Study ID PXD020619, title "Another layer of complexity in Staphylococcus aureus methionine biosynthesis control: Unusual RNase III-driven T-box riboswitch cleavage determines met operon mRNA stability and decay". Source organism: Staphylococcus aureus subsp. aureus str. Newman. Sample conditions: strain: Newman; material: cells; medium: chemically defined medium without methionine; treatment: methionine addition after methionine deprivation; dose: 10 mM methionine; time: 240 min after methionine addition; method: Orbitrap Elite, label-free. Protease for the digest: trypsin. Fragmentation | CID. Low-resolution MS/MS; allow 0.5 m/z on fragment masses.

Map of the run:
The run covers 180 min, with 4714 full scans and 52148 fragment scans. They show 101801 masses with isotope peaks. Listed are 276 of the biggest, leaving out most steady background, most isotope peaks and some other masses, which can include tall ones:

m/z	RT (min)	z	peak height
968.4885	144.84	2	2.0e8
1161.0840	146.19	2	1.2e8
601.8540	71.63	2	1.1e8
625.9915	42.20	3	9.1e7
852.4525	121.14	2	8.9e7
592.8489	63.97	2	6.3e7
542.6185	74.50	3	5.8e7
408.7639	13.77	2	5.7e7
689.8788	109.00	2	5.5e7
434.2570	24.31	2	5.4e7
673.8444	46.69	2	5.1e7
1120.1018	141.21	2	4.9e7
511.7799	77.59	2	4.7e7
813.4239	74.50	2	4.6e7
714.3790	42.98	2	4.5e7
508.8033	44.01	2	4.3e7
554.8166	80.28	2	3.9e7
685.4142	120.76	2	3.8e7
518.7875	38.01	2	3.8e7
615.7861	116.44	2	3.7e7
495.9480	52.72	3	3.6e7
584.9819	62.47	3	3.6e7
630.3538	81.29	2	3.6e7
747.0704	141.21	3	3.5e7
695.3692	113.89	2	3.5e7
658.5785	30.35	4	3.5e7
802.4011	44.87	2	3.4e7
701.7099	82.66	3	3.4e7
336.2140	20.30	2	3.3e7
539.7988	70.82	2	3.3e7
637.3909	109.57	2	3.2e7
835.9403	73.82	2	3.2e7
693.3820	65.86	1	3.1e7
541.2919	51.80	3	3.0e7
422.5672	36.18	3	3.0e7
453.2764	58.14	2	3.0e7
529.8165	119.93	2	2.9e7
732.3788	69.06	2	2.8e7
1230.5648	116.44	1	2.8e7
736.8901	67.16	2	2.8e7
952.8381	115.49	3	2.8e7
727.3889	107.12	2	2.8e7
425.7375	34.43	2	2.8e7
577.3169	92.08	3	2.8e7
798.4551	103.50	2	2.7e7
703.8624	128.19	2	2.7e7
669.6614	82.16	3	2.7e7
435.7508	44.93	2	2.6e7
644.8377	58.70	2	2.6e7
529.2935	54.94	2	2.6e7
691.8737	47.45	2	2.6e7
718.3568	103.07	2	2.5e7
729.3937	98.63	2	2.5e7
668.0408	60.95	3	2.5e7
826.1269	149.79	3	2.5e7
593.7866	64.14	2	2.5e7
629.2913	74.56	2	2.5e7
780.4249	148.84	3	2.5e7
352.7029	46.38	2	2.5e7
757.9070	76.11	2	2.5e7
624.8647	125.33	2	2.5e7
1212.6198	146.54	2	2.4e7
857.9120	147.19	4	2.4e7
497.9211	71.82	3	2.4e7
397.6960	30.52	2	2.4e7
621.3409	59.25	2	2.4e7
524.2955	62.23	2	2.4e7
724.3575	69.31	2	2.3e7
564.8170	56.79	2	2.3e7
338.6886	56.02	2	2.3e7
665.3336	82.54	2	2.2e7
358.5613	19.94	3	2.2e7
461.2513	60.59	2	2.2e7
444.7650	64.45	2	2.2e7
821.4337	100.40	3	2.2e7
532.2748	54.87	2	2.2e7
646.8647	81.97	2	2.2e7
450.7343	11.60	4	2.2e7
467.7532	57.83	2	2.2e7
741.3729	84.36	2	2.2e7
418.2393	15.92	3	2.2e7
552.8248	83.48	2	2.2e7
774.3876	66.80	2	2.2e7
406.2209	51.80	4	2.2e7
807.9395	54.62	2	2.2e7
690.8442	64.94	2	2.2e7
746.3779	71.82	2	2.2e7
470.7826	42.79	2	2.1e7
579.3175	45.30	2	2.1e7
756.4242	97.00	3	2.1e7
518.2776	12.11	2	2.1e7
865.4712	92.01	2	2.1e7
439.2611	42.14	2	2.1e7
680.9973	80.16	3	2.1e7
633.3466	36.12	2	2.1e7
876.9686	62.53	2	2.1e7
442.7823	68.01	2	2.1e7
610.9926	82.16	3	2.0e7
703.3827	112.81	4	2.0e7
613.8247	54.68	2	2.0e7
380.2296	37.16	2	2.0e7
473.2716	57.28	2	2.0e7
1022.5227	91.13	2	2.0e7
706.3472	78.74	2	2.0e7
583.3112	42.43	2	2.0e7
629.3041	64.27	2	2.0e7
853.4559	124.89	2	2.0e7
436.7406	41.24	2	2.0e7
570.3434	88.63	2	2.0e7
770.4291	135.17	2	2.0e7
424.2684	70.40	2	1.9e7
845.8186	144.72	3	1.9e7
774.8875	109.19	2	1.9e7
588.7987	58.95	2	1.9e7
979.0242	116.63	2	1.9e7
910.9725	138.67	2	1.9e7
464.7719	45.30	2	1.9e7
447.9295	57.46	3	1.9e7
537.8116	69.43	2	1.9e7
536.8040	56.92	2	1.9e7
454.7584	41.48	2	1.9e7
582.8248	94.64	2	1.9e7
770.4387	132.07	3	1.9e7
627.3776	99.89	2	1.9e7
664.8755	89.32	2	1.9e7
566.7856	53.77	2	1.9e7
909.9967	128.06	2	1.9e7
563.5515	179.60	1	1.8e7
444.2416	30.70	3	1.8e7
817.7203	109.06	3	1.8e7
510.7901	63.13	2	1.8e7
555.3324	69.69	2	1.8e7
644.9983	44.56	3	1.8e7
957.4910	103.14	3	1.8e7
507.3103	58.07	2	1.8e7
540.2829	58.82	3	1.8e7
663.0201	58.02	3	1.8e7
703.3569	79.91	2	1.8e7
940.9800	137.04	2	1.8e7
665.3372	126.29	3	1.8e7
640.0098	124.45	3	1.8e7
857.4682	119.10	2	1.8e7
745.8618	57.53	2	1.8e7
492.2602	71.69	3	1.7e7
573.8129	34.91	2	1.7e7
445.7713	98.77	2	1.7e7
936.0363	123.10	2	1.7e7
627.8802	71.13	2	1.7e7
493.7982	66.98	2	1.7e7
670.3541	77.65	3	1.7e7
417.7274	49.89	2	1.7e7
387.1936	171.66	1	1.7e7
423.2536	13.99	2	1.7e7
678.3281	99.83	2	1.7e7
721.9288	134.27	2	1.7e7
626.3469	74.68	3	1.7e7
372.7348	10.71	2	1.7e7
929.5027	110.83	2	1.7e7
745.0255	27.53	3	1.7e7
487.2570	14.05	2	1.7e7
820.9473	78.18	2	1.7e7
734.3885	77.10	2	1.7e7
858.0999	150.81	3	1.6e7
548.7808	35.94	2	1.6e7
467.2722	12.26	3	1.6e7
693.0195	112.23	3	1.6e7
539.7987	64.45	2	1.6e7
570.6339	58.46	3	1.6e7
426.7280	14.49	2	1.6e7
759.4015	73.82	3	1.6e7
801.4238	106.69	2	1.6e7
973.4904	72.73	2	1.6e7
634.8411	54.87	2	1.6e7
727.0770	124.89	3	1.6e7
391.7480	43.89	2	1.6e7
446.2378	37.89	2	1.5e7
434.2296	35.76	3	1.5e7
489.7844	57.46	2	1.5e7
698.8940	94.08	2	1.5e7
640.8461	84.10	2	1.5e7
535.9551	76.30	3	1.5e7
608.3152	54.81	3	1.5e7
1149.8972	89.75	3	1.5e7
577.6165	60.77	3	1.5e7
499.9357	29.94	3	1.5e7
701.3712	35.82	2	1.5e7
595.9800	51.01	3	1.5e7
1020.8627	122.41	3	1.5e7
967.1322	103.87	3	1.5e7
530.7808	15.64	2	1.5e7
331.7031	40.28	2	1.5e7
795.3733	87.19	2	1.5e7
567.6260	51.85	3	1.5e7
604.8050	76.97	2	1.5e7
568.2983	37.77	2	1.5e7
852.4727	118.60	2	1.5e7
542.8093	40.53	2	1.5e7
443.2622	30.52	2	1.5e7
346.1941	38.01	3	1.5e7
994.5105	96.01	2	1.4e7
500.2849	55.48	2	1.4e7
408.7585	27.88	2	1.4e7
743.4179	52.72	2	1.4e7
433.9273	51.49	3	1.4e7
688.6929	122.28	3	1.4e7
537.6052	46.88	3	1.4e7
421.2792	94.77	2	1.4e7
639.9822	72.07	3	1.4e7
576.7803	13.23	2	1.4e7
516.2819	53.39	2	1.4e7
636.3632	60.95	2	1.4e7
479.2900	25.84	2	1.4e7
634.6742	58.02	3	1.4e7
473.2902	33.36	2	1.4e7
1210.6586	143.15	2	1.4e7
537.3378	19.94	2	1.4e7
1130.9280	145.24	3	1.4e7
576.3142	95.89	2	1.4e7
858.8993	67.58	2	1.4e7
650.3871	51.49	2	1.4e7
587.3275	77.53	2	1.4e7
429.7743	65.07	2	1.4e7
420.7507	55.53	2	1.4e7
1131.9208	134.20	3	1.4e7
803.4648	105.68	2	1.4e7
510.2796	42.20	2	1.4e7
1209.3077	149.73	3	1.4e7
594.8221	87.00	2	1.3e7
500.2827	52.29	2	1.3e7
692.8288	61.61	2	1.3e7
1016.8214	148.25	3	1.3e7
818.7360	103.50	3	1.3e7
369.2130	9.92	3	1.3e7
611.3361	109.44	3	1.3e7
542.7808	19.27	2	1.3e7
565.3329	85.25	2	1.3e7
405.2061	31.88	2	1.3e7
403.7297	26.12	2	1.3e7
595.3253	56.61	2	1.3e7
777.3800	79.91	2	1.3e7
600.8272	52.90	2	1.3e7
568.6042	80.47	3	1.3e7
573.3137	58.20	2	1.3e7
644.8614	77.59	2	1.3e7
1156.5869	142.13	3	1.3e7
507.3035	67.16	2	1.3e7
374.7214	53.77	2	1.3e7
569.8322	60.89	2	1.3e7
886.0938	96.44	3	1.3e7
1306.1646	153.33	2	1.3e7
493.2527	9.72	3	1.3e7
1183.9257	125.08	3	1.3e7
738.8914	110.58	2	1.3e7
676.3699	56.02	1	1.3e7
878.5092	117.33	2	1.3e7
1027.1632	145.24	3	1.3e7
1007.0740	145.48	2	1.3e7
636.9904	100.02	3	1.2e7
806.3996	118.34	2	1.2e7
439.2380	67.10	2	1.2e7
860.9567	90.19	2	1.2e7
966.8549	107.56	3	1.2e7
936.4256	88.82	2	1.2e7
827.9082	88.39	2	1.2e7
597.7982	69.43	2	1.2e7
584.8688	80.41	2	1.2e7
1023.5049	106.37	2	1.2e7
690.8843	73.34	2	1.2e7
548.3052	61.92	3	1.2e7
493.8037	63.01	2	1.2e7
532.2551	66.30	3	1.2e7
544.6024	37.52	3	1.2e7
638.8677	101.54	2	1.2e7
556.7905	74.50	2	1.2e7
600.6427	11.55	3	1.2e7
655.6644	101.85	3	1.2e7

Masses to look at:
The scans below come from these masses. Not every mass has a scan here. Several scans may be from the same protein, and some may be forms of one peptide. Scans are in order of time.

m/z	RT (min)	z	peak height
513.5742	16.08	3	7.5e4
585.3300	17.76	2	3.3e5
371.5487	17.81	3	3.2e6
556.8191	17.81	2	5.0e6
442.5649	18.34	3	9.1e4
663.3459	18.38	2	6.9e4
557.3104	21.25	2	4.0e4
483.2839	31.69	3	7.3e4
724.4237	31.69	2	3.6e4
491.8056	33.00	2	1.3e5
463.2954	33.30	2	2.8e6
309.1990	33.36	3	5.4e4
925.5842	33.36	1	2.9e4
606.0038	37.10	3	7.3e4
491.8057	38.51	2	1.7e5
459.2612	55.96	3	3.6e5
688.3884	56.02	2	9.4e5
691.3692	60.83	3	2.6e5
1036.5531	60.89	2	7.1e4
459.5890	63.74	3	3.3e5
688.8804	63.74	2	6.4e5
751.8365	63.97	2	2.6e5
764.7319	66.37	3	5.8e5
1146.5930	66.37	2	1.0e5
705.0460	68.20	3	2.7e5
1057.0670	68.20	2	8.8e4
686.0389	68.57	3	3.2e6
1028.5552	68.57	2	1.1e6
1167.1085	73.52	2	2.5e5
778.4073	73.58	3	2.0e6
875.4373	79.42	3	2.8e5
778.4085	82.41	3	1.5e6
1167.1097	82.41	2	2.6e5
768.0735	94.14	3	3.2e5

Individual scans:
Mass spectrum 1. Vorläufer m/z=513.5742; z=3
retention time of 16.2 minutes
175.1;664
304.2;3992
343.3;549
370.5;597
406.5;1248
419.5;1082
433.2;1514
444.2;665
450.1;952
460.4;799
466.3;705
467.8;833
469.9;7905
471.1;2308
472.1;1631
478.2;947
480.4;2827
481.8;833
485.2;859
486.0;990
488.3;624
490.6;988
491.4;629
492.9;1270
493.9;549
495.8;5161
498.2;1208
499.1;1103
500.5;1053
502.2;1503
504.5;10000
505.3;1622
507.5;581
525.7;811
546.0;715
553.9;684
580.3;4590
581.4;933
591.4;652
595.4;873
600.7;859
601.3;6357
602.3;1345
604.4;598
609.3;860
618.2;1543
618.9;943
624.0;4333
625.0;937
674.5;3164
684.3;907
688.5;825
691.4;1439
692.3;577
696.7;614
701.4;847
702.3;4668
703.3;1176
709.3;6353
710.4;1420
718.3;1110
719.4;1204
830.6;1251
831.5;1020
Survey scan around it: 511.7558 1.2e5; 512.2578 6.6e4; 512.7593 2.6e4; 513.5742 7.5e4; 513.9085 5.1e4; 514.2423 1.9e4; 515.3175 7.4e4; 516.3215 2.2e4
Potential peptides:
#1 [Carbamidomethyl]-REEETKEFEER, 70%
Protein: Small ribosomal subunit protein uS5 (rpsE, P66578), if the peptide is right
Interpreted peaks: 175.1 y(1); 304.2 y(2); 343.3 b(2); 419.5 y(6) 2+; 433.2 y(3); 444.2 a(3); 469.9 y(7) 2+; 480.4 b(7) 2+; 553.9 b(8) 2+; 580.3 y(4); 581.4 y(4) isotope; 601.3 b(4); 602.3 b(4) isotope; 609.3 b(9)-H2O 2+; 618.2 b(9) 2+; 684.3 b(5)-H2O; 702.3 b(5); 703.3 b(5) isotope; 709.3 y(5); 710.4 y(5) isotope

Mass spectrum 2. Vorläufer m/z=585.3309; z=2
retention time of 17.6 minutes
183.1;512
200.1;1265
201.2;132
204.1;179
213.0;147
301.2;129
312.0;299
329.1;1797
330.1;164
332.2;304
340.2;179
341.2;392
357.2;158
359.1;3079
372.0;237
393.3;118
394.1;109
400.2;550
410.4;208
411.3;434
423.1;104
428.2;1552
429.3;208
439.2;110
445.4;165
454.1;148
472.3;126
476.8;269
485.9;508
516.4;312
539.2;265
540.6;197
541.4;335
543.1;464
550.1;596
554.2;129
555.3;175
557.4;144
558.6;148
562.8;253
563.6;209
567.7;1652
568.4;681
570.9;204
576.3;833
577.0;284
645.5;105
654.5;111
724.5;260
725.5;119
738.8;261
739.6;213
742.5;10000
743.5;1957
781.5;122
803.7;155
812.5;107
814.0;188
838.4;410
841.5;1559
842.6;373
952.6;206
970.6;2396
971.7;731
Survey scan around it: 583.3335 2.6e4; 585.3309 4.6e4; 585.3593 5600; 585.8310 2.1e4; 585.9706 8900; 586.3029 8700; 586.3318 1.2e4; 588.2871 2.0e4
Potential peptides:
#1 AQEVPEAIK[Carbamidomethyl]K, 55%
#2 AQEVPEAIKK[Carbamidomethyl], 20%
Protein: Small ribosomal subunit protein uS5 (rpsE, P66578), if the peptide is right
Interpreted peaks for the leading candidate: 183.1 b(2)-NH3; 200.1 b(2); 312.0 b(3)-NH3; 329.1 b(3); 332.2 y(2); 372.0 y(6) 2+; 400.2 a(4); 411.3 b(4)-NH3; 428.2 b(4); 429.3 b(4) isotope; 485.9 y(8) 2+; 516.4 y(4); 576.3 precursor-H2O 2+; 724.5 y(6)-H2O; 725.5 y(6)-H2O isotope; 742.5 y(6); 743.5 y(6) isotope; 838.4 b(8); 841.5 y(7); 842.6 y(7) isotope; 952.6 y(8)-H2O; 970.6 y(8); 971.7 y(8) isotope

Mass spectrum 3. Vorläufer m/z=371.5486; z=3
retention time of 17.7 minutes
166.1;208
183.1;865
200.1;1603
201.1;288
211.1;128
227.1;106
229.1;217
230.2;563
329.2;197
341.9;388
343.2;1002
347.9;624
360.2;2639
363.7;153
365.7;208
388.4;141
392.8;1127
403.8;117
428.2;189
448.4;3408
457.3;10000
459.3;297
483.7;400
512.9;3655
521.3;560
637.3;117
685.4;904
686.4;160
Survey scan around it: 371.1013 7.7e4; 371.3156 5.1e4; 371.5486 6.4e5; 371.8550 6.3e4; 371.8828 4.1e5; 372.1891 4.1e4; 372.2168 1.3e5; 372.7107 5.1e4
Potential peptides:
#1 AQEVPEAIKK, 99%
Protein: Small ribosomal subunit protein uS5 (rpsE, P66578)
Interpreted peaks: 183.1 b(2)-NH3; 200.1 b(2); 229.1 y(6) 3+; 230.2 y(4) 2+; 329.2 b(3); 343.2 y(6) 2+; 347.9 y(9) 3+; 365.7 precursor-H2O 3+; 392.8 y(7) 2+; 428.2 b(4); 448.4 y(8)-H2O 2+; 457.3 y(8) 2+; 459.3 y(4); 483.7 b(9) 2+; 521.3 y(9) 2+; 685.4 y(6); 686.4 y(6) isotope

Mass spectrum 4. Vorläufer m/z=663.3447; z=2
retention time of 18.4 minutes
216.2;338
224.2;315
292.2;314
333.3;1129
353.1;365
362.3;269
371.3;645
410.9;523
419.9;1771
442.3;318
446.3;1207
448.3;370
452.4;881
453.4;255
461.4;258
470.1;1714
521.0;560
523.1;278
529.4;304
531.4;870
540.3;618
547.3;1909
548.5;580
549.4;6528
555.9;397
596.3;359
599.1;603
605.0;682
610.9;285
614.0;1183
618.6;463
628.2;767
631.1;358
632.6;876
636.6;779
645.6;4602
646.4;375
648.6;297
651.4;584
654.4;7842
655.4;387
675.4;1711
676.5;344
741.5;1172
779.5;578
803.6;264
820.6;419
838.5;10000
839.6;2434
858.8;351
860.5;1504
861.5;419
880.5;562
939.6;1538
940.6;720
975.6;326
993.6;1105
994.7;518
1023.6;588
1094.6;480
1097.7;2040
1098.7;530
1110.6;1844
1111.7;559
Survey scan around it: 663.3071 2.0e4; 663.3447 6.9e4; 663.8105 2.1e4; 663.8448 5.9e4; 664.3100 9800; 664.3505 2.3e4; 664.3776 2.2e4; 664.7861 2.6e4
Potential peptides:
#1 VEGTTPH[Carbamidomethyl]TITGR, 90%
Protein: Small ribosomal subunit protein uS5 (rpsE, P66578)
Interpreted peaks: 333.3 y(3); 371.3 y(6) 2+; 419.9 y(7) 2+; 446.3 y(4); 521.0 y(9) 2+; 529.4 y(5)-H2O; 547.3 y(5); 548.5 y(5) isotope; 549.4 y(10) 2+; 614.0 y(11) 2+; 654.4 precursor-H2O 2+; 741.5 y(6); 779.5 b(7); 820.6 y(7)-H2O; 838.5 y(7); 839.6 y(7) isotope; 880.5 b(8); 939.6 y(8); 940.6 y(8) isotope; 975.6 b(9)-H2O; 993.6 b(9); 994.7 b(9) isotope; 1023.6 y(9)-NH3; 1094.6 b(10); 1097.7 y(10); 1098.7 y(10) isotope

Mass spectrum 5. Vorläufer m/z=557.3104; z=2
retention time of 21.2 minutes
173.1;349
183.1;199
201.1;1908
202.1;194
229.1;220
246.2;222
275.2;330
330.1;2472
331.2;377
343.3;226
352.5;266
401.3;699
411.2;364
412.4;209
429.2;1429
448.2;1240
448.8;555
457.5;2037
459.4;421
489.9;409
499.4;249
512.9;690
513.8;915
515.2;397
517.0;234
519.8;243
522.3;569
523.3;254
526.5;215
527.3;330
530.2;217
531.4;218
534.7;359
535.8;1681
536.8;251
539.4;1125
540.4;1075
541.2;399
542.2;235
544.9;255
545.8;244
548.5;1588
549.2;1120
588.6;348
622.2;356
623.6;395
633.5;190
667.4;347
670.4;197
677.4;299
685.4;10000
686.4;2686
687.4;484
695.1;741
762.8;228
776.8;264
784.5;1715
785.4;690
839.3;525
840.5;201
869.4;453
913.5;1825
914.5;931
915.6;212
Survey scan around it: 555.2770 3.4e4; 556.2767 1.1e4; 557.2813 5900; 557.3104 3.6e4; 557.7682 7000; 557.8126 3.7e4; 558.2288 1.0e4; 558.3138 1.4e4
Against scan 3, this peptide measures about 0.98 Da heavier. The peaks in common include that scan's y(4), y(6) and y(8) 2+.
Potential peptides:
#1 AQ[Deamidated]EVPEAIKK, 98%
Protein: Small ribosomal subunit protein uS5 (rpsE, P66578)
Interpreted peaks: 173.1 a(2); 183.1 b(2)-H2O; 201.1 b(2); 275.2 y(2); 330.1 b(3); 401.3 a(4); 411.2 b(4)-H2O; 429.2 b(4); 457.5 y(8) 2+; 459.4 y(4); 548.5 precursor-H2O 2+; 549.2 precursor-NH3 2+; 667.4 y(6)-H2O; 685.4 y(6); 686.4 y(6) isotope; 784.5 y(7); 785.4 y(7) isotope; 839.3 b(8); 840.5 b(8) isotope; 913.5 y(8); 914.5 y(8) isotope

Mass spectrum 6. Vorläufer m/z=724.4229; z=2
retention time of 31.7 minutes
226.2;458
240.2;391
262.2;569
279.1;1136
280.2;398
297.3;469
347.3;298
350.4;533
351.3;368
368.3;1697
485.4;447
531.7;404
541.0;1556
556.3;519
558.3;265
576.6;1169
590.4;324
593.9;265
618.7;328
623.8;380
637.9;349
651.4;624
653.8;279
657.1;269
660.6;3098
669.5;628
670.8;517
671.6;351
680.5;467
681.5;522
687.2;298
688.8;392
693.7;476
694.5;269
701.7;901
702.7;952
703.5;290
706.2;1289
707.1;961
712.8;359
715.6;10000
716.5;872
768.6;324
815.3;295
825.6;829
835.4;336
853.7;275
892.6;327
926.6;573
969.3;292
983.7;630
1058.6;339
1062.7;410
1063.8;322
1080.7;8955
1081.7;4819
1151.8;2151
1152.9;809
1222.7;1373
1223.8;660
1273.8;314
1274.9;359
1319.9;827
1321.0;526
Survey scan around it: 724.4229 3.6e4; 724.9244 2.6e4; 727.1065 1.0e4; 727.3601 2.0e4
Potential peptides:
#1 KPAAPGTGVIAGGPVR, 99%
Protein: Small ribosomal subunit protein uS5 (rpsE, P66578)
Interpreted peaks: 226.2 b(2); 297.3 b(3); 350.4 b(4)-H2O; 368.3 b(4); 485.4 y(5); 541.0 y(12) 2+; 556.3 y(6); 576.6 y(13) 2+; 660.6 y(15) 2+; 669.5 y(7); 680.5 b(8); 715.6 precursor-H2O 2+; 768.6 y(8); 825.6 y(9); 892.6 b(10); 926.6 y(10); 983.7 y(11); 1062.7 y(12)-H2O; 1063.8 y(12)-H2O isotope; 1080.7 y(12); 1081.7 y(12) isotope; 1151.8 y(13); 1152.9 y(13) isotope; 1222.7 y(14); 1223.8 y(14) isotope; 1273.8 b(15); 1319.9 y(15); 1321.0 y(15) isotope

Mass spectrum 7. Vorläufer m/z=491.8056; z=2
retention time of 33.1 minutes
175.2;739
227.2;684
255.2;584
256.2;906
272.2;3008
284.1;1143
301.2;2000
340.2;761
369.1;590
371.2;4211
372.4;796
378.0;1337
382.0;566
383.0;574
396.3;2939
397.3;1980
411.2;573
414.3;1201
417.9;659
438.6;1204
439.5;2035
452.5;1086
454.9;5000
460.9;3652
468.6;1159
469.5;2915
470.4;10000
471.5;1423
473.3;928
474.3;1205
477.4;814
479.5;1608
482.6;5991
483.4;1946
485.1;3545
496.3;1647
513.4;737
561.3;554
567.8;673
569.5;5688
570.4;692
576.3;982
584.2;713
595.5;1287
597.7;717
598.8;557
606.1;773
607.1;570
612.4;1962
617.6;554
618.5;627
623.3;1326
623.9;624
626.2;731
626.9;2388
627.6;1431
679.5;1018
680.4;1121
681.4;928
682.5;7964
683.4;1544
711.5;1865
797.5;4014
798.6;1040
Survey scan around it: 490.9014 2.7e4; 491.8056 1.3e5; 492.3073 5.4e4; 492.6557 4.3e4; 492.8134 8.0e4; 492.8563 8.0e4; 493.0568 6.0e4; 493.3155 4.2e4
Potential peptides:
#1 [Carbamidomethyl]-KDLVVVPR, 75%
#2 K[Carbamidomethyl]DLVVVPR, 15%
Protein: Small ribosomal subunit protein uS5 (rpsE, P66578)
Interpreted peaks for the leading candidate: 175.2 y(1); 255.2 y(2)-NH3; 272.2 y(2); 284.1 b(2)-NH3; 301.2 b(2); 371.2 y(3); 372.4 y(3) isotope; 396.3 b(3)-H2O; 414.3 b(3); 470.4 y(4); 471.5 y(4) isotope; 482.6 precursor-H2O 2+; 496.3 b(4)-NH3; 513.4 b(4); 569.5 y(5); 570.4 y(5) isotope; 612.4 b(5); 682.5 y(6); 683.4 y(6) isotope; 711.5 b(6); 797.5 y(7); 798.6 y(7) isotope

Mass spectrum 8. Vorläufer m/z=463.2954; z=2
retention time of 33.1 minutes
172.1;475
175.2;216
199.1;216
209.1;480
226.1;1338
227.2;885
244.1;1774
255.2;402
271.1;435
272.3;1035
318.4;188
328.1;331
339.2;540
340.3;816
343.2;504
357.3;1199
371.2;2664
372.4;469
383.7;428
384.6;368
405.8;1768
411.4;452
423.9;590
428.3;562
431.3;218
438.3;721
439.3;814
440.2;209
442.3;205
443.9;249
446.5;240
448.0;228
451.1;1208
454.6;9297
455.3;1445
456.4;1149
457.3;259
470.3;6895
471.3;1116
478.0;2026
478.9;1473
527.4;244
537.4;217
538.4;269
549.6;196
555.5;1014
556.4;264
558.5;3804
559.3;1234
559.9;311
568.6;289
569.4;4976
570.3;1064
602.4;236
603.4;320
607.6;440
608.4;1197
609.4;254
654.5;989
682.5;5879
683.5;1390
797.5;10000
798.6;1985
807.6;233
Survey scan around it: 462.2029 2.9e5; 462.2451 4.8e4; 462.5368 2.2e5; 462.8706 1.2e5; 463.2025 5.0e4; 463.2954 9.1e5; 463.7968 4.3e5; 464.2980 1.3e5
Potential peptides:
#1 KDLVVVPR, 99%
Protein: Small ribosomal subunit protein uS5 (rpsE, P66578)
Interpreted peaks: 175.2 y(1); 226.1 b(2)-H2O; 244.1 b(2); 255.2 y(2)-NH3; 272.3 y(2); 339.2 b(3)-H2O; 340.3 b(3)-NH3; 357.3 b(3); 371.2 y(3); 428.3 a(4); 438.3 b(4)-H2O; 439.3 b(4)-NH3; 440.2 b(4)-NH3 isotope; 454.6 precursor-H2O 2+; 456.4 b(4); 457.3 b(4) isotope; 470.3 y(4); 471.3 y(4) isotope; 527.4 a(5); 537.4 b(5)-H2O; 538.4 b(5)-NH3; 555.5 b(5); 556.4 b(5) isotope; 569.4 y(5); 570.3 y(5) isotope; 654.5 b(6); 682.5 y(6); 683.5 y(6) isotope; 797.5 y(7); 798.6 y(7) isotope

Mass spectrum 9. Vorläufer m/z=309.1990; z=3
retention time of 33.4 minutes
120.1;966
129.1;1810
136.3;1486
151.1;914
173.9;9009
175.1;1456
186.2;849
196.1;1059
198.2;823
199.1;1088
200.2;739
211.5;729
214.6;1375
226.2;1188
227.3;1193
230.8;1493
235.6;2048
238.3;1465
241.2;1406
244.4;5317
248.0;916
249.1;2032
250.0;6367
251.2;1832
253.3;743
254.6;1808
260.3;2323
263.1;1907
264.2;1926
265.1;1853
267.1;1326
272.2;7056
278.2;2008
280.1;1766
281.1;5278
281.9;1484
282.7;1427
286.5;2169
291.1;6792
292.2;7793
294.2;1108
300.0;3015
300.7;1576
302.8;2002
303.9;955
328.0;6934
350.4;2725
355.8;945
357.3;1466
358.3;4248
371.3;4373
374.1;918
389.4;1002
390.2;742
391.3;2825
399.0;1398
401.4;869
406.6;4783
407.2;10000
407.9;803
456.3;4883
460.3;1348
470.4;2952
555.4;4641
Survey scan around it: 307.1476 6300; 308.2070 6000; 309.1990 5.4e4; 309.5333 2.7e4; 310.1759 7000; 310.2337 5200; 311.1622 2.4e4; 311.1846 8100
Same neutral mass as scan 8, in a different charge state and at about the same time. The peaks in common include scan 8's b(3), b(4), b(5), y(2), y(3) and y(4).
Potential peptides:
#1 KDLVVVPR, 99%
Protein: Small ribosomal subunit protein uS5 (rpsE, P66578)
Interpreted peaks: 226.2 b(2)-H2O; 272.2 y(2); 278.2 b(5) 2+; 328.0 b(6) 2+; 357.3 b(3); 371.3 y(3); 456.3 b(4); 470.4 y(4); 555.4 b(5)

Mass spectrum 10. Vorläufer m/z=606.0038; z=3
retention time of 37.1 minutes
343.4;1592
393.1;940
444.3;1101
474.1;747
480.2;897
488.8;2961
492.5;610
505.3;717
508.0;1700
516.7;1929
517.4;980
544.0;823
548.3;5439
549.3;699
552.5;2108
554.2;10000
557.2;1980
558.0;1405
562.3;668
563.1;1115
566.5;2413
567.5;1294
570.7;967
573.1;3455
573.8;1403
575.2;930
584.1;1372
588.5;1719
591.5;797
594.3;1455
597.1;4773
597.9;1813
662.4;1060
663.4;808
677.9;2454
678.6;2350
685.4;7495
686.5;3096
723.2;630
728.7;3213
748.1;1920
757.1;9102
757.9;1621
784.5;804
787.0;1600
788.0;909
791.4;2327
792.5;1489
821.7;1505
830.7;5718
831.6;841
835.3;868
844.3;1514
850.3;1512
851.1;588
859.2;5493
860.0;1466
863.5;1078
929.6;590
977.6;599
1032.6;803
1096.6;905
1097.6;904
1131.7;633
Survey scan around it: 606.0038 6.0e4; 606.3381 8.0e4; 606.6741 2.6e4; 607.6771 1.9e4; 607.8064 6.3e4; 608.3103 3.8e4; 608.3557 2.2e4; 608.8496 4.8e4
Compared with scan 3, this peptide measures about 703.37 Da heavier. Recurring here: scan 3's y(6). Moved by the same mass, divided by the ion's charge: that scan's b(3) to 1032.6 (b(10) here), b(4) to 1131.7 (b(11) here), b(9) 2+ to 835.3 (b(16) 2+ here).
Potential peptides:
#1 VGFGTGK[Carbamidomethyl]AQEVPEAIKK, 60%
#2 VGFGTGKAQE[Carbamidomethyl]VPEAIKK, 10%
Protein: Small ribosomal subunit protein uS5 (rpsE, P66578), if the peptide is right
Interpreted peaks for the leading candidate: 505.3 y(14) 3+; 508.0 b(10)-H2O 2+; 516.7 b(10) 2+; 554.2 y(15) 3+; 557.2 y(10) 2+ or b(11)-H2O 2+; 566.5 b(11) 2+; 573.1 y(16) 3+; 588.5 y(5); 677.9 y(12) 2+; 685.4 y(6); 686.5 y(6) isotope; 728.7 y(13) 2+; 757.1 y(14) 2+; 784.5 y(7); 830.7 y(15) 2+; 835.3 b(16) 2+; 859.2 y(16) 2+; 1032.6 b(10); 1131.7 b(11)

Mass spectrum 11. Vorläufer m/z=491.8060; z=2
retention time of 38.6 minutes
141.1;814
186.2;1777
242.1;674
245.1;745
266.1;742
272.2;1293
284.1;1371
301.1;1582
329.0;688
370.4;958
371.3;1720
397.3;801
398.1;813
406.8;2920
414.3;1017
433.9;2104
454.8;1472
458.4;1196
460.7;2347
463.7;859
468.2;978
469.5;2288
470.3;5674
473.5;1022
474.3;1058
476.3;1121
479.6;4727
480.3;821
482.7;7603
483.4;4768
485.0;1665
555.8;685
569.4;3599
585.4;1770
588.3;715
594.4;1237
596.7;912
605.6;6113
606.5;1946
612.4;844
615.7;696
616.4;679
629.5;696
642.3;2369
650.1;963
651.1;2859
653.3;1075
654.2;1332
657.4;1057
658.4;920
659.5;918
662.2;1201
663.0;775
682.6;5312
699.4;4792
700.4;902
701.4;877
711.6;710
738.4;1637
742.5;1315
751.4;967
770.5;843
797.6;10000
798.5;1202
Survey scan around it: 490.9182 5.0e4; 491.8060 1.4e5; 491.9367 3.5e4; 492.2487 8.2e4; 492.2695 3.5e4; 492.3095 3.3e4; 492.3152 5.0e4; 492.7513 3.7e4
Compared with scan 8, the neutral mass is about 57.02 Da heavier. Shared peaks include that scan's y(2), y(3), y(4), y(5), y(6) and y(7). Moved by the same mass: that scan's b(2) to 301.1, b(3) to 414.3, b(5) to 612.4, b(6) to 711.6.
Potential peptides:
#1 [Carbamidomethyl]-KDLVVVPR, 55%
#2 K[Carbamidomethyl]DLVVVPR, 30%
Protein: Small ribosomal subunit protein uS5 (rpsE, P66578)
Interpreted peaks for the leading candidate: 186.2 b(1); 272.2 y(2); 284.1 b(2)-NH3; 301.1 b(2); 371.3 y(3); 397.3 b(3)-NH3; 414.3 b(3); 470.3 y(4); 482.7 precursor-H2O 2+; 569.4 y(5); 594.4 b(5)-H2O; 612.4 b(5); 682.6 y(6); 711.6 b(6); 797.6 y(7); 798.5 y(7) isotope

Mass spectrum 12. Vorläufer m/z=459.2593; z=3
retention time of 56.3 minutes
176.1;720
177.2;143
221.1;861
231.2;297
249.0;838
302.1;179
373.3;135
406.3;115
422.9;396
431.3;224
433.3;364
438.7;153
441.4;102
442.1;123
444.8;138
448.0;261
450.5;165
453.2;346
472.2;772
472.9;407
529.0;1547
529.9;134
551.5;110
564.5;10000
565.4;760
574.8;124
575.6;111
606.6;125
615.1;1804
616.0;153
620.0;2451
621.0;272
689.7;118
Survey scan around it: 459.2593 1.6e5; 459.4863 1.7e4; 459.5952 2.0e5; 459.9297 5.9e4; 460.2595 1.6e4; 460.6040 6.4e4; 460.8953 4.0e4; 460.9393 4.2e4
Potential peptides:
#1 FTALVVVGDKNGR, 99%
Protein: Small ribosomal subunit protein uS5 (rpsE, P66578)
Interpreted peaks: 221.1 a(2); 231.2 b(2)-H2O; 249.0 b(2); 422.9 y(8) 2+; 433.3 b(4); 472.2 y(9) 2+; 529.0 y(10) 2+; 564.5 y(11) 2+; 615.1 y(12) 2+

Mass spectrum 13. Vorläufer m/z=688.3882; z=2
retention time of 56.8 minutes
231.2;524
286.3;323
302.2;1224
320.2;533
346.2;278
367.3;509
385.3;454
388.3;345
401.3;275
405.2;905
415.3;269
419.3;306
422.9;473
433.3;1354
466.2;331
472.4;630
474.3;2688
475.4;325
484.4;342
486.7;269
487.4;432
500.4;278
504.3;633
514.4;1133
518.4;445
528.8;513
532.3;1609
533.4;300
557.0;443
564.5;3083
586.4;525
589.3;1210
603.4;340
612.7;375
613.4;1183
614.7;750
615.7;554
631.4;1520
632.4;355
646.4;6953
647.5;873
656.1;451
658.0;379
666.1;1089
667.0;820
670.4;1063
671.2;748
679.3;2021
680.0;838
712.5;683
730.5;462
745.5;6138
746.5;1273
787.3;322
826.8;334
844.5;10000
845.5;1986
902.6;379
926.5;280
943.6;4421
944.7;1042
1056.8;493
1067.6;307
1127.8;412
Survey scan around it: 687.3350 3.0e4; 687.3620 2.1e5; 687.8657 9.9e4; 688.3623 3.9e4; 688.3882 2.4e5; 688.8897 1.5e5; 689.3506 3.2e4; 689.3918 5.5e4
Same neutral mass as scan 12, at another charge and at about the same time. Recurring here: scan 12's b(4), y(8) 2+, y(9) 2+, y(10) 2+ and y(11) 2+.
Potential peptides:
#1 FTALVVVGDKNGR, 99%
Protein: Small ribosomal subunit protein uS5 (rpsE, P66578)
Interpreted peaks: 231.2 b(2)-H2O; 302.2 b(3)-H2O; 320.2 b(3); 346.2 y(3); 405.2 a(4); 415.3 b(4)-H2O; 422.9 y(8) 2+; 433.3 b(4); 472.4 y(9) 2+; 474.3 y(4); 475.4 y(4) isotope; 504.3 a(5); 514.4 b(5)-H2O; 528.8 y(10) 2+; 532.3 b(5); 533.4 b(5) isotope; 564.5 y(11) 2+; 589.3 y(5); 603.4 a(6); 613.4 b(6)-H2O; 631.4 b(6); 632.4 b(6) isotope; 646.4 y(6); 647.5 y(6) isotope; 679.3 precursor-H2O 2+; 712.5 b(7)-H2O; 730.5 b(7); 745.5 y(7); 746.5 y(7) isotope; 844.5 y(8); 845.5 y(8) isotope; 902.6 b(9); 926.5 y(9)-NH3; 943.6 y(9); 944.7 y(9) isotope

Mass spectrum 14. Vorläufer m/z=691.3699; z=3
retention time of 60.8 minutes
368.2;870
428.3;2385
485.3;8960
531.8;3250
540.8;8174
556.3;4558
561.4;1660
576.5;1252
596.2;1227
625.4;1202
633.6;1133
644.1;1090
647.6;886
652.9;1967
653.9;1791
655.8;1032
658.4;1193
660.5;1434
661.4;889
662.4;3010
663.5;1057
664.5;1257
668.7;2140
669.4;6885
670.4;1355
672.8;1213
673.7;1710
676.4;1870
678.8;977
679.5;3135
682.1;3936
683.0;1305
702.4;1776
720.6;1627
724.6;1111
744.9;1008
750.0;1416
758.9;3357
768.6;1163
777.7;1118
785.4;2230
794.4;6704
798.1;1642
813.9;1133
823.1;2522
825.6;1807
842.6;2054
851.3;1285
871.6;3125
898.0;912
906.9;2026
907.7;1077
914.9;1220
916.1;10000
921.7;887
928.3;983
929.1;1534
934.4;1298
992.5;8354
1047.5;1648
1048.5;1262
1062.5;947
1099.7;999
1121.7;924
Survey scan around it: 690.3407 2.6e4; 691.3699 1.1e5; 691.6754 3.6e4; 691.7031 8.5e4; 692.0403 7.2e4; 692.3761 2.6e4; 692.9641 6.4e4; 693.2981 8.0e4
Against scan 6, this peptide measures about 624.26 Da heavier. The peaks in common include that scan's y(5), y(6), y(7), y(8), y(9), y(12) 2+, y(13) 2+ and y(15) 2+. Moved by the same mass: scan 6's b(4) to 992.5 (b(10) here).
Potential peptides:
#1 SGSVFM[Oxidation]KPAAPGTGVIAGGPVR, 99%
Protein: Small ribosomal subunit protein uS5 (rpsE, P66578)
Interpreted peaks: 428.3 y(4); 485.3 y(5); 540.8 y(12) 2+; 556.3 y(6); 576.5 y(13) 2+; 652.9 b(14) 2+; 660.5 y(15) 2+; 662.4 y(21) 3+; 669.4 y(7); 670.4 y(7) isotope; 702.4 b(15) 2+; 724.6 y(16) 2+; 750.0 b(16)-H2O 2+; 758.9 b(16) 2+; 768.6 y(8); 794.4 b(17) 2+; 798.1 y(17) 2+; 823.1 b(18) 2+; 825.6 y(9); 842.6 b(19)-H2O 2+; 871.6 y(18) 2+; 992.5 b(10)

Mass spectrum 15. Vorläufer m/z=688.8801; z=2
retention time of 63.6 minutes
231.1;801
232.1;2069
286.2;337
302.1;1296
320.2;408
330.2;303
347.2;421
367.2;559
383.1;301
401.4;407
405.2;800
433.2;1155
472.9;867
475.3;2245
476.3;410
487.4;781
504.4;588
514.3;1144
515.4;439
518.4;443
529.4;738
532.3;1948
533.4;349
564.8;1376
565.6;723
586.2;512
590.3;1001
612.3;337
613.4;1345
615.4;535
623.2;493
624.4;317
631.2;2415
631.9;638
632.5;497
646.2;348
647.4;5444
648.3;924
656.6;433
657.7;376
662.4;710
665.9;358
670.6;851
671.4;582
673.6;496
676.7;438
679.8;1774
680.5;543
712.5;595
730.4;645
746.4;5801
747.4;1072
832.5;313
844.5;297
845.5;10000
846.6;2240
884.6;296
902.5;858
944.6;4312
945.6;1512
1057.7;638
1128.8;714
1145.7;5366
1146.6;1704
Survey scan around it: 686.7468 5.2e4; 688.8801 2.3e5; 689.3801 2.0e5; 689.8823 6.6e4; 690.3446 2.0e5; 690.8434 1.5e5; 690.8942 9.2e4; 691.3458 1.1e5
Compared with scan 13, this peptide measures about 0.98 Da heavier. The peaks in common include that scan's b(3), b(4), b(5), b(7), b(9) and y(9) 2+.
Potential peptides:
#1 FTALVVVGDKN[Deamidated]GR, 99%
Protein: Small ribosomal subunit protein uS5 (rpsE, P66578)
Interpreted peaks: 231.1 b(2)-H2O; 232.1 y(2); 302.1 b(3)-H2O; 320.2 b(3); 330.2 y(3)-NH3; 347.2 y(3); 405.2 a(4); 433.2 b(4); 472.9 y(9) 2+; 475.3 y(4); 476.3 y(4) isotope; 504.4 a(5); 514.3 b(5)-H2O; 529.4 y(10) 2+; 532.3 b(5); 533.4 b(5) isotope; 590.3 y(5); 613.4 b(6)-H2O; 615.4 y(12) 2+; 647.4 y(6); 648.3 y(6) isotope; 679.8 precursor-H2O 2+; 712.5 b(7)-H2O; 730.4 b(7); 746.4 y(7); 747.4 y(7) isotope; 845.5 y(8); 846.6 y(8) isotope; 884.6 b(9)-H2O; 902.5 b(9); 944.6 y(9); 945.6 y(9) isotope; 1057.7 y(10); 1145.7 b(11); 1146.6 b(11) isotope

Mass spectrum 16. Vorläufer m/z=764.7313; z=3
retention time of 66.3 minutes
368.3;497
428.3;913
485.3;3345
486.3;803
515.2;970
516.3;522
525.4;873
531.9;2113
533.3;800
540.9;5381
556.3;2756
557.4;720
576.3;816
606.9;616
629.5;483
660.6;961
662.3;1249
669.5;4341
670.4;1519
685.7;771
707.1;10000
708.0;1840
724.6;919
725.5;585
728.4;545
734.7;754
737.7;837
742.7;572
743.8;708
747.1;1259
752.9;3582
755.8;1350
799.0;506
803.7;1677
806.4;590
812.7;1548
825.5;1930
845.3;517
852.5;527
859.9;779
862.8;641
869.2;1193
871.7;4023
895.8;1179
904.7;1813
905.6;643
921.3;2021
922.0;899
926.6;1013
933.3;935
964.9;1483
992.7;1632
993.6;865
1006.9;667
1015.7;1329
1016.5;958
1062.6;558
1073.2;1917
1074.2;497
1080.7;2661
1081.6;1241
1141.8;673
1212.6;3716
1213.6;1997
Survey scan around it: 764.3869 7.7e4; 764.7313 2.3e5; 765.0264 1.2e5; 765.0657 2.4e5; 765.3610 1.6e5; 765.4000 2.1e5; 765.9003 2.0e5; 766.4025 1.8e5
Relative to scan 14, this peptide measures about 220.08 Da heavier. Recurring here: that scan's y(6), y(7), y(9), y(12) 2+, y(13) 2+, y(15) 2+, y(16) 2+ and y(18) 2+. Moved by the same mass, divided by the ion's charge: scan 14's b(10) to 1212.6 (b(12) here), b(15) 2+ to 812.7 (b(17) 2+ here), b(16) 2+ to 869.2 (b(18) 2+ here), b(17) 2+ to 904.7 (b(19) 2+ here), b(18) 2+ to 933.3 (b(20) 2+ here).
Potential peptides:
#1 YGSGSVFM[Oxidation]KPAAPGTGVIAGGPVR, 99%
Protein: Small ribosomal subunit protein uS5 (rpsE, P66578)
Interpreted peaks: 428.3 y(4); 485.3 y(5); 486.3 y(5) isotope; 533.3 b(6)-H2O; 540.9 y(12) 2+; 556.3 y(6); 557.4 y(6) isotope; 576.3 y(13) 2+; 606.9 b(12) 2+; 660.6 y(15) 2+; 669.5 y(7); 670.4 y(7) isotope; 724.6 y(16) 2+; 734.7 b(15) 2+; 803.7 b(17)-H2O 2+; 812.7 b(17) 2+; 825.5 y(9); 845.3 b(8); 869.2 b(18) 2+; 871.7 y(18) 2+; 904.7 b(19) 2+; 921.3 y(19) 2+; 926.6 y(10); 933.3 b(20) 2+; 964.9 y(20) 2+; 1062.6 y(12)-H2O; 1080.7 y(12); 1081.6 y(12) isotope; 1212.6 b(12); 1213.6 b(12) isotope

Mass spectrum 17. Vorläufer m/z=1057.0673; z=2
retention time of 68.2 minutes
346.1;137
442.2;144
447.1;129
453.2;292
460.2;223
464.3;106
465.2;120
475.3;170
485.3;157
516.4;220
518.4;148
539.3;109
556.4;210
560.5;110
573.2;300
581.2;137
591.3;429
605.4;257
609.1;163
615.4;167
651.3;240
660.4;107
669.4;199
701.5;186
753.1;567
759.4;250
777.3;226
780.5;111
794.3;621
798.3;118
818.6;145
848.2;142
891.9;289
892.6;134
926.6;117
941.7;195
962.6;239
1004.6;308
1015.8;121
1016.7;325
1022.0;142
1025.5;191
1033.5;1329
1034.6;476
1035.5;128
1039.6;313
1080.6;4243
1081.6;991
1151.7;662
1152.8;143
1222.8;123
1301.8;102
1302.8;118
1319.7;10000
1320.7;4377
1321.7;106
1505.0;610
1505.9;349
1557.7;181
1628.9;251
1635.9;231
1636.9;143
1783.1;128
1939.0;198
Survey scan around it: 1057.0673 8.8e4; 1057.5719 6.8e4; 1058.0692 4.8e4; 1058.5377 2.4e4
Against scan 6, this peptide measures about 665.29 Da heavier. The peaks in common include that scan's y(5), y(6), y(7), y(10), y(12), y(13) and y(15). Shifted by that mass: scan 6's b(3) to 962.6 (b(10) here), b(4) to 1033.5 (b(11) here).
Potential peptides:
#1 GSGSVFMKPAAPGTGVIAGGPVR, 90%
Protein: Small ribosomal subunit protein uS5 (rpsE, P66578)
Interpreted peaks: 485.3 y(5); 556.4 y(6); 669.4 y(7); 777.3 b(8)-NH3; 794.3 b(8); 926.6 y(10); 962.6 b(10); 1016.7 b(11)-NH3; 1033.5 b(11); 1034.6 b(11) isotope; 1080.6 y(12); 1081.6 y(12) isotope; 1151.7 y(13); 1152.8 y(13) isotope; 1319.7 y(15); 1320.7 y(15) isotope; 1628.9 b(18)

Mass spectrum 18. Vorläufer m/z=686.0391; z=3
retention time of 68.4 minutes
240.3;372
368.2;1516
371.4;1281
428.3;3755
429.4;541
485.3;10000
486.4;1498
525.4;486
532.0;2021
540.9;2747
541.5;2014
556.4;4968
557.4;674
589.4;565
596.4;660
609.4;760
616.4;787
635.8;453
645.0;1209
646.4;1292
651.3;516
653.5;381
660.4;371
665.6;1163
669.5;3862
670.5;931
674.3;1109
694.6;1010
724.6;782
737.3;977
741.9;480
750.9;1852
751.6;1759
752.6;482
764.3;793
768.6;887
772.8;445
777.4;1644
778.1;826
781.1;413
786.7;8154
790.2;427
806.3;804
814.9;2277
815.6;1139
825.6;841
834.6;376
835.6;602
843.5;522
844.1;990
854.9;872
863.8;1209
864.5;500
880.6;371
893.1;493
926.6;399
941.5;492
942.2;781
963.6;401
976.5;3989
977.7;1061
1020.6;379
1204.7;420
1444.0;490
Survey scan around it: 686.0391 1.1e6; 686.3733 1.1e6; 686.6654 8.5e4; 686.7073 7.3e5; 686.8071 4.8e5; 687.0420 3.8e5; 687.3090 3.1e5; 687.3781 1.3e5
Against scan 14, this peptide measures about 15.99 Da lighter. Recurring here: that scan's y(5), y(6), y(7), y(8), y(9), y(12) 2+, y(15) 2+ and y(16) 2+. Moved by the same mass, divided by the ion's charge: scan 14's b(10) to 976.5, b(14) 2+ to 645.0, b(15) 2+ to 694.6, b(16) 2+ to 750.9, b(17) 2+ to 786.7.
Potential peptides:
#1 SGSVFMKPAAPGTGVIAGGPVR, 99%
Protein: Small ribosomal subunit protein uS5 (rpsE, P66578)
Interpreted peaks: 371.4 y(3); 428.3 y(4); 429.4 y(4) isotope; 485.3 y(5); 486.4 y(5) isotope; 532.0 y(12)-H2O 2+; 540.9 y(12) 2+; 556.4 y(6); 557.4 y(6) isotope; 609.4 b(6); 616.4 b(13) 2+; 645.0 b(14) 2+; 660.4 y(15) 2+; 669.5 y(7); 670.5 y(7) isotope; 694.6 b(15) 2+; 724.6 y(16) 2+; 737.3 b(7); 750.9 b(16) 2+; 768.6 y(8); 777.4 b(17)-H2O 2+; 781.1 y(17)-H2O 2+; 786.7 b(17) 2+; 790.2 y(17) 2+; 814.9 b(18) 2+; 825.6 y(9); 843.5 b(19) 2+; 863.8 y(18) 2+; 926.6 y(10); 941.5 b(21) 2+; 976.5 b(10); 977.7 b(10) isotope; 1204.7 y(14)-H2O

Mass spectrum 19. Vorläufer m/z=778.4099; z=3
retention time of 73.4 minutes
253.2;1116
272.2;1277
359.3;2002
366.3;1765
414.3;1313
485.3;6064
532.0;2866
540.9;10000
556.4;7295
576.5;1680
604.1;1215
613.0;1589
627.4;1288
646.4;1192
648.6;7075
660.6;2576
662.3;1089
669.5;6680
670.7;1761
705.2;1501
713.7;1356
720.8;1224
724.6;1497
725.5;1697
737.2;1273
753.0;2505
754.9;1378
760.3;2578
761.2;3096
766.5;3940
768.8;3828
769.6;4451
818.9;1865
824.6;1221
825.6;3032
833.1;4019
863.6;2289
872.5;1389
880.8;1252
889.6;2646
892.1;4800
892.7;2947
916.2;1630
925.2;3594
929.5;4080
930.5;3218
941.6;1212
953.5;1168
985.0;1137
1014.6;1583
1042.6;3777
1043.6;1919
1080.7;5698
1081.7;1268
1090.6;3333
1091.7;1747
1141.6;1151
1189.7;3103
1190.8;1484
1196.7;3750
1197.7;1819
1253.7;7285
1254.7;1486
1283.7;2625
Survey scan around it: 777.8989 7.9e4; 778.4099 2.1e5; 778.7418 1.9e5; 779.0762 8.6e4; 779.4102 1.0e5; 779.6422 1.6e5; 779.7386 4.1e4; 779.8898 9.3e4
Against scan 16, this peptide measures about 41.04 Da heavier. Recurring here: that scan's y(5), y(6), y(7), y(9), y(12), y(12) 2+, y(13) 2+ and y(15) 2+. Moved by the same mass, divided by the ion's charge: that scan's b(12) to 1253.7, b(12) 2+ to 627.4, b(15) 2+ to 754.9, b(17) 2+ to 833.1, b(18) 2+ to 889.6.
Potential peptides:
#1 YGSGSVFMK[Carbamidomethyl]PAAPGTGVIAGGPVR, 55%
#2 YGSGSVFM[Carbamidomethyl]KPAAPGTGVIAGGPVR, 20%
Protein: Small ribosomal subunit protein uS5 (rpsE, P66578), if the peptide is right
Interpreted peaks for the leading candidate: 485.3 y(5); 532.0 y(12)-H2O 2+; 540.9 y(12) 2+; 556.4 y(6); 576.5 y(13) 2+; 627.4 b(12) 2+; 660.6 y(15) 2+; 669.5 y(7); 670.7 y(7) isotope; 753.0 y(16) 2+; 754.9 b(15) 2+; 818.9 y(17) 2+; 825.6 y(9); 833.1 b(17) 2+; 889.6 b(18) 2+; 892.1 y(18) 2+; 916.2 b(19)-H2O 2+; 925.2 b(19) 2+; 941.6 y(19) 2+; 953.5 b(20) 2+; 985.0 y(20) 2+; 1014.6 b(9); 1080.7 y(12); 1081.7 y(12) isotope; 1253.7 b(12); 1254.7 b(12) isotope

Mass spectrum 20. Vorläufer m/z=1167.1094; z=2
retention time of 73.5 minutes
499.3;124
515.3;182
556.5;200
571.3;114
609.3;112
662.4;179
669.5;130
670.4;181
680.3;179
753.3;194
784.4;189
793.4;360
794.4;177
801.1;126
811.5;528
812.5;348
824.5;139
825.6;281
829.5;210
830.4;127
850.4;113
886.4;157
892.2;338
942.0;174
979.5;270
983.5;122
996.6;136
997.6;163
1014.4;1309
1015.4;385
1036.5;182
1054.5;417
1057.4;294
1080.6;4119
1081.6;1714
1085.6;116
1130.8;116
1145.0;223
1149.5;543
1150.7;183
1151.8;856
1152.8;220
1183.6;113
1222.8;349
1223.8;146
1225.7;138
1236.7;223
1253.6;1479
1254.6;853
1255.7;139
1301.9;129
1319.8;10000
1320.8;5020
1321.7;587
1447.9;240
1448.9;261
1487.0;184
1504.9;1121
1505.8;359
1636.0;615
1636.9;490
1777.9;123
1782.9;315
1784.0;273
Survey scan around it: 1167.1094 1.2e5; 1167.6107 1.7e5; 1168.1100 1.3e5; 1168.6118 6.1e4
Against scan 16, the neutral mass is about 41.03 Da heavier. The peaks in common include that scan's y(9) and y(12). Shifted by that mass, divided by the ion's charge: that scan's b(12) to 1253.6, y(18) 2+ to 892.2.
Potential peptides:
#1 YGSGSVFMK[Carbamidomethyl]PAAPGTGVIAGGPVR, 75%
Protein: Small ribosomal subunit protein uS5 (rpsE, P66578), if the peptide is right
Interpreted peaks: 811.5 b(8)-H2O; 812.5 b(8)-H2O isotope; 825.6 y(9); 829.5 b(8); 830.4 b(8) isotope; 892.2 y(18) 2+; 1014.4 b(9); 1015.4 b(9) isotope; 1057.4 y(22) 2+; 1080.6 y(12); 1081.6 y(12) isotope; 1151.8 y(13); 1152.8 y(13) isotope; 1222.8 y(14); 1223.8 y(14) isotope; 1236.7 b(12)-NH3; 1253.6 b(12); 1254.6 b(12) isotope; 1319.8 y(15); 1320.8 y(15) isotope; 1504.9 y(16); 1505.8 y(16) isotope; 1636.0 y(17); 1782.9 y(18); 1784.0 y(18) isotope

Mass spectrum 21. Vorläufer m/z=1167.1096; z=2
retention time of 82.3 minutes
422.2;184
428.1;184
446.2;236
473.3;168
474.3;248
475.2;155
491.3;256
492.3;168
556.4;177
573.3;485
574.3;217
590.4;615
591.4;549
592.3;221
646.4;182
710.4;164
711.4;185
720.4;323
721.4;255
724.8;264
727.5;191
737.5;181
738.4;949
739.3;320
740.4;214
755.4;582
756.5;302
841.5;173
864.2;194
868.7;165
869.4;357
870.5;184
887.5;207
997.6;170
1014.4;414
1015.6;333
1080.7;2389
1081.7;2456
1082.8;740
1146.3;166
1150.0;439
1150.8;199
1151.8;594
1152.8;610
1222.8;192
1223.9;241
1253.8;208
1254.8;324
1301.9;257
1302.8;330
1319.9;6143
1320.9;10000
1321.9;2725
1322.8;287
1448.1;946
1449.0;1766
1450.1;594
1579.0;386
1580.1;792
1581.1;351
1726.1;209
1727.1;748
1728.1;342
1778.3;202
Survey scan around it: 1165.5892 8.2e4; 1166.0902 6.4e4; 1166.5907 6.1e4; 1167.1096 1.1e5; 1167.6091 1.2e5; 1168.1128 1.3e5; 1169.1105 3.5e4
Potential peptides:
#1 [Carbamidomethyl]-YGSGSVFMKPAAPGTGVIAGGPVR, 30%
Protein: Small ribosomal subunit protein uS5 (rpsE, P66578), if the peptide is right
Interpreted peaks: 422.2 b(4); 491.3 b(5)-H2O; 556.4 y(6); 590.4 b(6)-H2O; 738.4 b(7)-NH3; 739.3 b(7)-NH3 isotope; 755.4 b(7); 756.5 b(7) isotope; 869.4 b(8)-NH3; 870.5 b(8)-NH3 isotope; 1014.4 b(9); 1015.6 b(9) isotope; 1080.7 y(12); 1151.8 y(13); 1253.8 b(12); 1301.9 y(15)-H2O; 1302.8 y(15)-NH3; 1319.9 y(15); 1448.1 y(16); 1579.0 y(17); 1726.1 y(18)

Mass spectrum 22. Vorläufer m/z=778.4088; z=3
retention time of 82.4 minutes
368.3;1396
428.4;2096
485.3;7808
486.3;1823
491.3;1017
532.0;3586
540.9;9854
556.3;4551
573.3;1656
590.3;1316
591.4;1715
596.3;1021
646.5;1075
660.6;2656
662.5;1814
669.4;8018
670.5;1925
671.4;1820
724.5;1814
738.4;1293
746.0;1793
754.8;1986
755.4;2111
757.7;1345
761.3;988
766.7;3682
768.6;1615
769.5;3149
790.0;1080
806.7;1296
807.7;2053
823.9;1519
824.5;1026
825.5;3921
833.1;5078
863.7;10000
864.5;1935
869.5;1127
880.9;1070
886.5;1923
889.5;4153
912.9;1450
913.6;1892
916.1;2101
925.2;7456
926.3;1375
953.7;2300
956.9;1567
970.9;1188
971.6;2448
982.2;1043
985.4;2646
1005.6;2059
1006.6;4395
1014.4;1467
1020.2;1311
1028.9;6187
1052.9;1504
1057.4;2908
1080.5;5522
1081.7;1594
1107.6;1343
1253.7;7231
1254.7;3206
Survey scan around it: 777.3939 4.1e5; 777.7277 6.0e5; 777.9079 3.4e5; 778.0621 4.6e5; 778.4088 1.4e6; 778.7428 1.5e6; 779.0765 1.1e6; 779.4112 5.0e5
Against scan 16, the neutral mass is about 41.03 Da heavier. Recurring here: that scan's y(4), y(5), y(6), y(7), y(9), y(12) 2+, y(15) 2+ and y(16) 2+. Shifted by that mass, divided by the ion's charge: scan 16's b(8) to 886.5, b(12) to 1253.7, b(15) 2+ to 754.8, b(17) 2+ to 833.1, b(18) 2+ to 889.5.
Potential peptides:
#1 [Carbamidomethyl]-YGSGSVFMKPAAPGTGVIAGGPVR, 50%
Protein: Small ribosomal subunit protein uS5 (rpsE, P66578), if the peptide is right
Interpreted peaks: 428.4 y(4); 485.3 y(5); 486.3 y(5) isotope; 491.3 b(5)-H2O; 540.9 y(12) 2+; 556.3 y(6); 590.3 b(6)-H2O; 660.6 y(15) 2+; 669.4 y(7); 670.5 y(7) isotope; 724.5 y(16) 2+; 746.0 b(15)-H2O 2+; 754.8 b(15) 2+; 768.6 y(8); 790.0 y(17) 2+; 823.9 b(17)-H2O 2+; 825.5 y(9); 833.1 b(17) 2+; 863.7 y(18) 2+; 886.5 b(8); 889.5 b(18) 2+; 912.9 y(19) 2+; 916.1 b(19)-H2O 2+; 925.2 b(19) 2+; 953.7 b(20) 2+; 956.9 y(20) 2+; 982.2 b(21) 2+; 985.4 y(21) 2+; 1028.9 y(22) 2+; 1057.4 y(23) 2+; 1080.5 y(12) or b(23) 2+; 1253.7 b(12); 1254.7 b(12) isotope

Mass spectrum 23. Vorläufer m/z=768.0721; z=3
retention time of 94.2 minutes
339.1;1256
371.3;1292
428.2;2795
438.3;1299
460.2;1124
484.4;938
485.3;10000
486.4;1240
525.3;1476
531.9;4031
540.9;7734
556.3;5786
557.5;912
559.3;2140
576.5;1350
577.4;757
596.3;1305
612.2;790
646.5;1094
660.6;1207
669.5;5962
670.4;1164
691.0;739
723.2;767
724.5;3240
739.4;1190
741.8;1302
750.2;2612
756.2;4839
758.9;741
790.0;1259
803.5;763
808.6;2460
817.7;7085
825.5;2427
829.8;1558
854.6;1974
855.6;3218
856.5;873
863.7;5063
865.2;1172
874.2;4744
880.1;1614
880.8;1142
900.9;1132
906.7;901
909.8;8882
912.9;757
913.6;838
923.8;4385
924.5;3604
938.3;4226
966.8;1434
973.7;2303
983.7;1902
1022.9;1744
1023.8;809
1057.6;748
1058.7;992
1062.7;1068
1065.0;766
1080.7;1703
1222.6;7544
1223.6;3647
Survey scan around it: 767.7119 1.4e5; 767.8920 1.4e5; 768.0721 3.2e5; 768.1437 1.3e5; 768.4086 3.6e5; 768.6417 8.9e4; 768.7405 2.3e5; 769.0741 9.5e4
Against scan 16, the neutral mass is about 10.02 Da heavier. The peaks in common include scan 16's y(4), y(5), y(6), y(7) and y(9). Moved by the same mass, divided by the ion's charge: that scan's b(8) to 855.6, b(15) 2+ to 739.4, b(17) 2+ to 817.7, b(18) 2+ to 874.2, b(19) 2+ to 909.8.
Potential peptides:
#1 [Delta:H(2)C(2)]-YGSGSVFMKPAAPGTGVIAGGPVR, 80%
Protein: Small ribosomal subunit protein uS5 (rpsE, P66578), if the peptide is right
Interpreted peaks: 371.3 y(3); 428.2 y(4); 460.2 b(5)-H2O; 485.3 y(5); 486.4 y(5) isotope; 540.9 y(12) 2+ or b(10) 2+; 556.3 y(6); 559.3 b(6)-H2O; 576.5 y(13) 2+ or b(11) 2+; 660.6 y(15) 2+ or b(13) 2+; 669.5 y(7); 670.4 y(7) isotope; 724.5 y(16) 2+ or b(7); 739.4 b(15) 2+; 758.9 b(16)-H2O 2+; 790.0 y(17) 2+; 808.6 b(17)-H2O 2+ or y(9)-NH3; 817.7 b(17) 2+; 825.5 y(9); 854.6 y(18)-H2O 2+; 855.6 b(8); 856.5 b(8) isotope; 863.7 y(18) 2+; 865.2 b(18)-H2O 2+; 874.2 b(18) 2+; 909.8 b(19) 2+; 912.9 y(19) 2+; 938.3 b(20) 2+; 966.8 b(21) 2+; 983.7 y(11); 1062.7 b(10)-H2O or y(12)-H2O; 1065.0 b(23) 2+; 1080.7 y(12) or b(10); 1222.6 y(14) or b(12)

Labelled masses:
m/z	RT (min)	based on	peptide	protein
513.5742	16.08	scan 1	[Carbamidomethyl]-REEETKEFEER (uncertain)	rpsE, if the peptide is right
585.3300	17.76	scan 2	AQEVPEAIK[Carbamidomethyl]K (uncertain)	rpsE, if the peptide is right
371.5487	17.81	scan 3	AQEVPEAIKK	rpsE
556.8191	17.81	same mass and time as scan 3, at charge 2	AQEVPEAIKK	rpsE
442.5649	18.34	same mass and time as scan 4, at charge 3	VEGTTPH[Carbamidomethyl]TITGR	rpsE
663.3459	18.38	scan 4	VEGTTPH[Carbamidomethyl]TITGR	rpsE
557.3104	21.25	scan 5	AQ[Deamidated]EVPEAIKK	rpsE
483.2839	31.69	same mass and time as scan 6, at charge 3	KPAAPGTGVIAGGPVR	rpsE
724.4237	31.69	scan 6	KPAAPGTGVIAGGPVR	rpsE
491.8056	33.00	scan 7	[Carbamidomethyl]-KDLVVVPR (site uncertain)	rpsE
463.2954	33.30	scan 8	KDLVVVPR	rpsE
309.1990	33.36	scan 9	KDLVVVPR	rpsE
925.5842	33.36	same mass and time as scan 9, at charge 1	KDLVVVPR	rpsE
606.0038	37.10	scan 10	VGFGTGK[Carbamidomethyl]AQEVPEAIKK (uncertain)	rpsE, if the peptide is right
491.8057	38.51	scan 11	[Carbamidomethyl]-KDLVVVPR (site uncertain)	rpsE
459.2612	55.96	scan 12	FTALVVVGDKNGR	rpsE
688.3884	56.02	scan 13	FTALVVVGDKNGR	rpsE
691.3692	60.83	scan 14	SGSVFM[Oxidation]KPAAPGTGVIAGGPVR	rpsE
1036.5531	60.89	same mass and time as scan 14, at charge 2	SGSVFM[Oxidation]KPAAPGTGVIAGGPVR	rpsE
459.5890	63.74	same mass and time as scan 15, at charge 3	FTALVVVGDKN[Deamidated]GR	rpsE
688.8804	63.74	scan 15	FTALVVVGDKN[Deamidated]GR	rpsE
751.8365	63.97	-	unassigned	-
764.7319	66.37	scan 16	YGSGSVFM[Oxidation]KPAAPGTGVIAGGPVR	rpsE
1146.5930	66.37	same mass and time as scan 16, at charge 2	YGSGSVFM[Oxidation]KPAAPGTGVIAGGPVR	rpsE
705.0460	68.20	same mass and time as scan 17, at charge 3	GSGSVFMKPAAPGTGVIAGGPVR	rpsE
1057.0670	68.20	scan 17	GSGSVFMKPAAPGTGVIAGGPVR	rpsE
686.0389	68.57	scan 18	SGSVFMKPAAPGTGVIAGGPVR	rpsE
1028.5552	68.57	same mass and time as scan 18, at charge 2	SGSVFMKPAAPGTGVIAGGPVR	rpsE
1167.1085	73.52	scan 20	YGSGSVFMK[Carbamidomethyl]PAAPGTGVIAGGPVR (uncertain)	rpsE, if the peptide is right
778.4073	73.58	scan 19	YGSGSVFMK[Carbamidomethyl]PAAPGTGVIAGGPVR (uncertain)	rpsE, if the peptide is right
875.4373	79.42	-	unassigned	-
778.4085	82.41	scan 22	[Carbamidomethyl]-YGSGSVFMKPAAPGTGVIAGGPVR (uncertain)	rpsE, if the peptide is right
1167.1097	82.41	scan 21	[Carbamidomethyl]-YGSGSVFMKPAAPGTGVIAGGPVR (only a guess)	rpsE, if the peptide is right
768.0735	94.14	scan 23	[Delta:H(2)C(2)]-YGSGSVFMKPAAPGTGVIAGGPVR (uncertain)	rpsE, if the peptide is right

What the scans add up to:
- Scans 3, 4, 5, 6, 7, 8, 9, 11, 12, 13, 14, 15, 16, 17 and 18: 8 peptides of Small ribosomal subunit protein uS5 (rpsE, P66578). These scans cover residues 33-45, 53-62 and 69-112 of its 166 residues. Scans 1, 2, 10, 19, 20, 21, 22 and 23 may belong here too.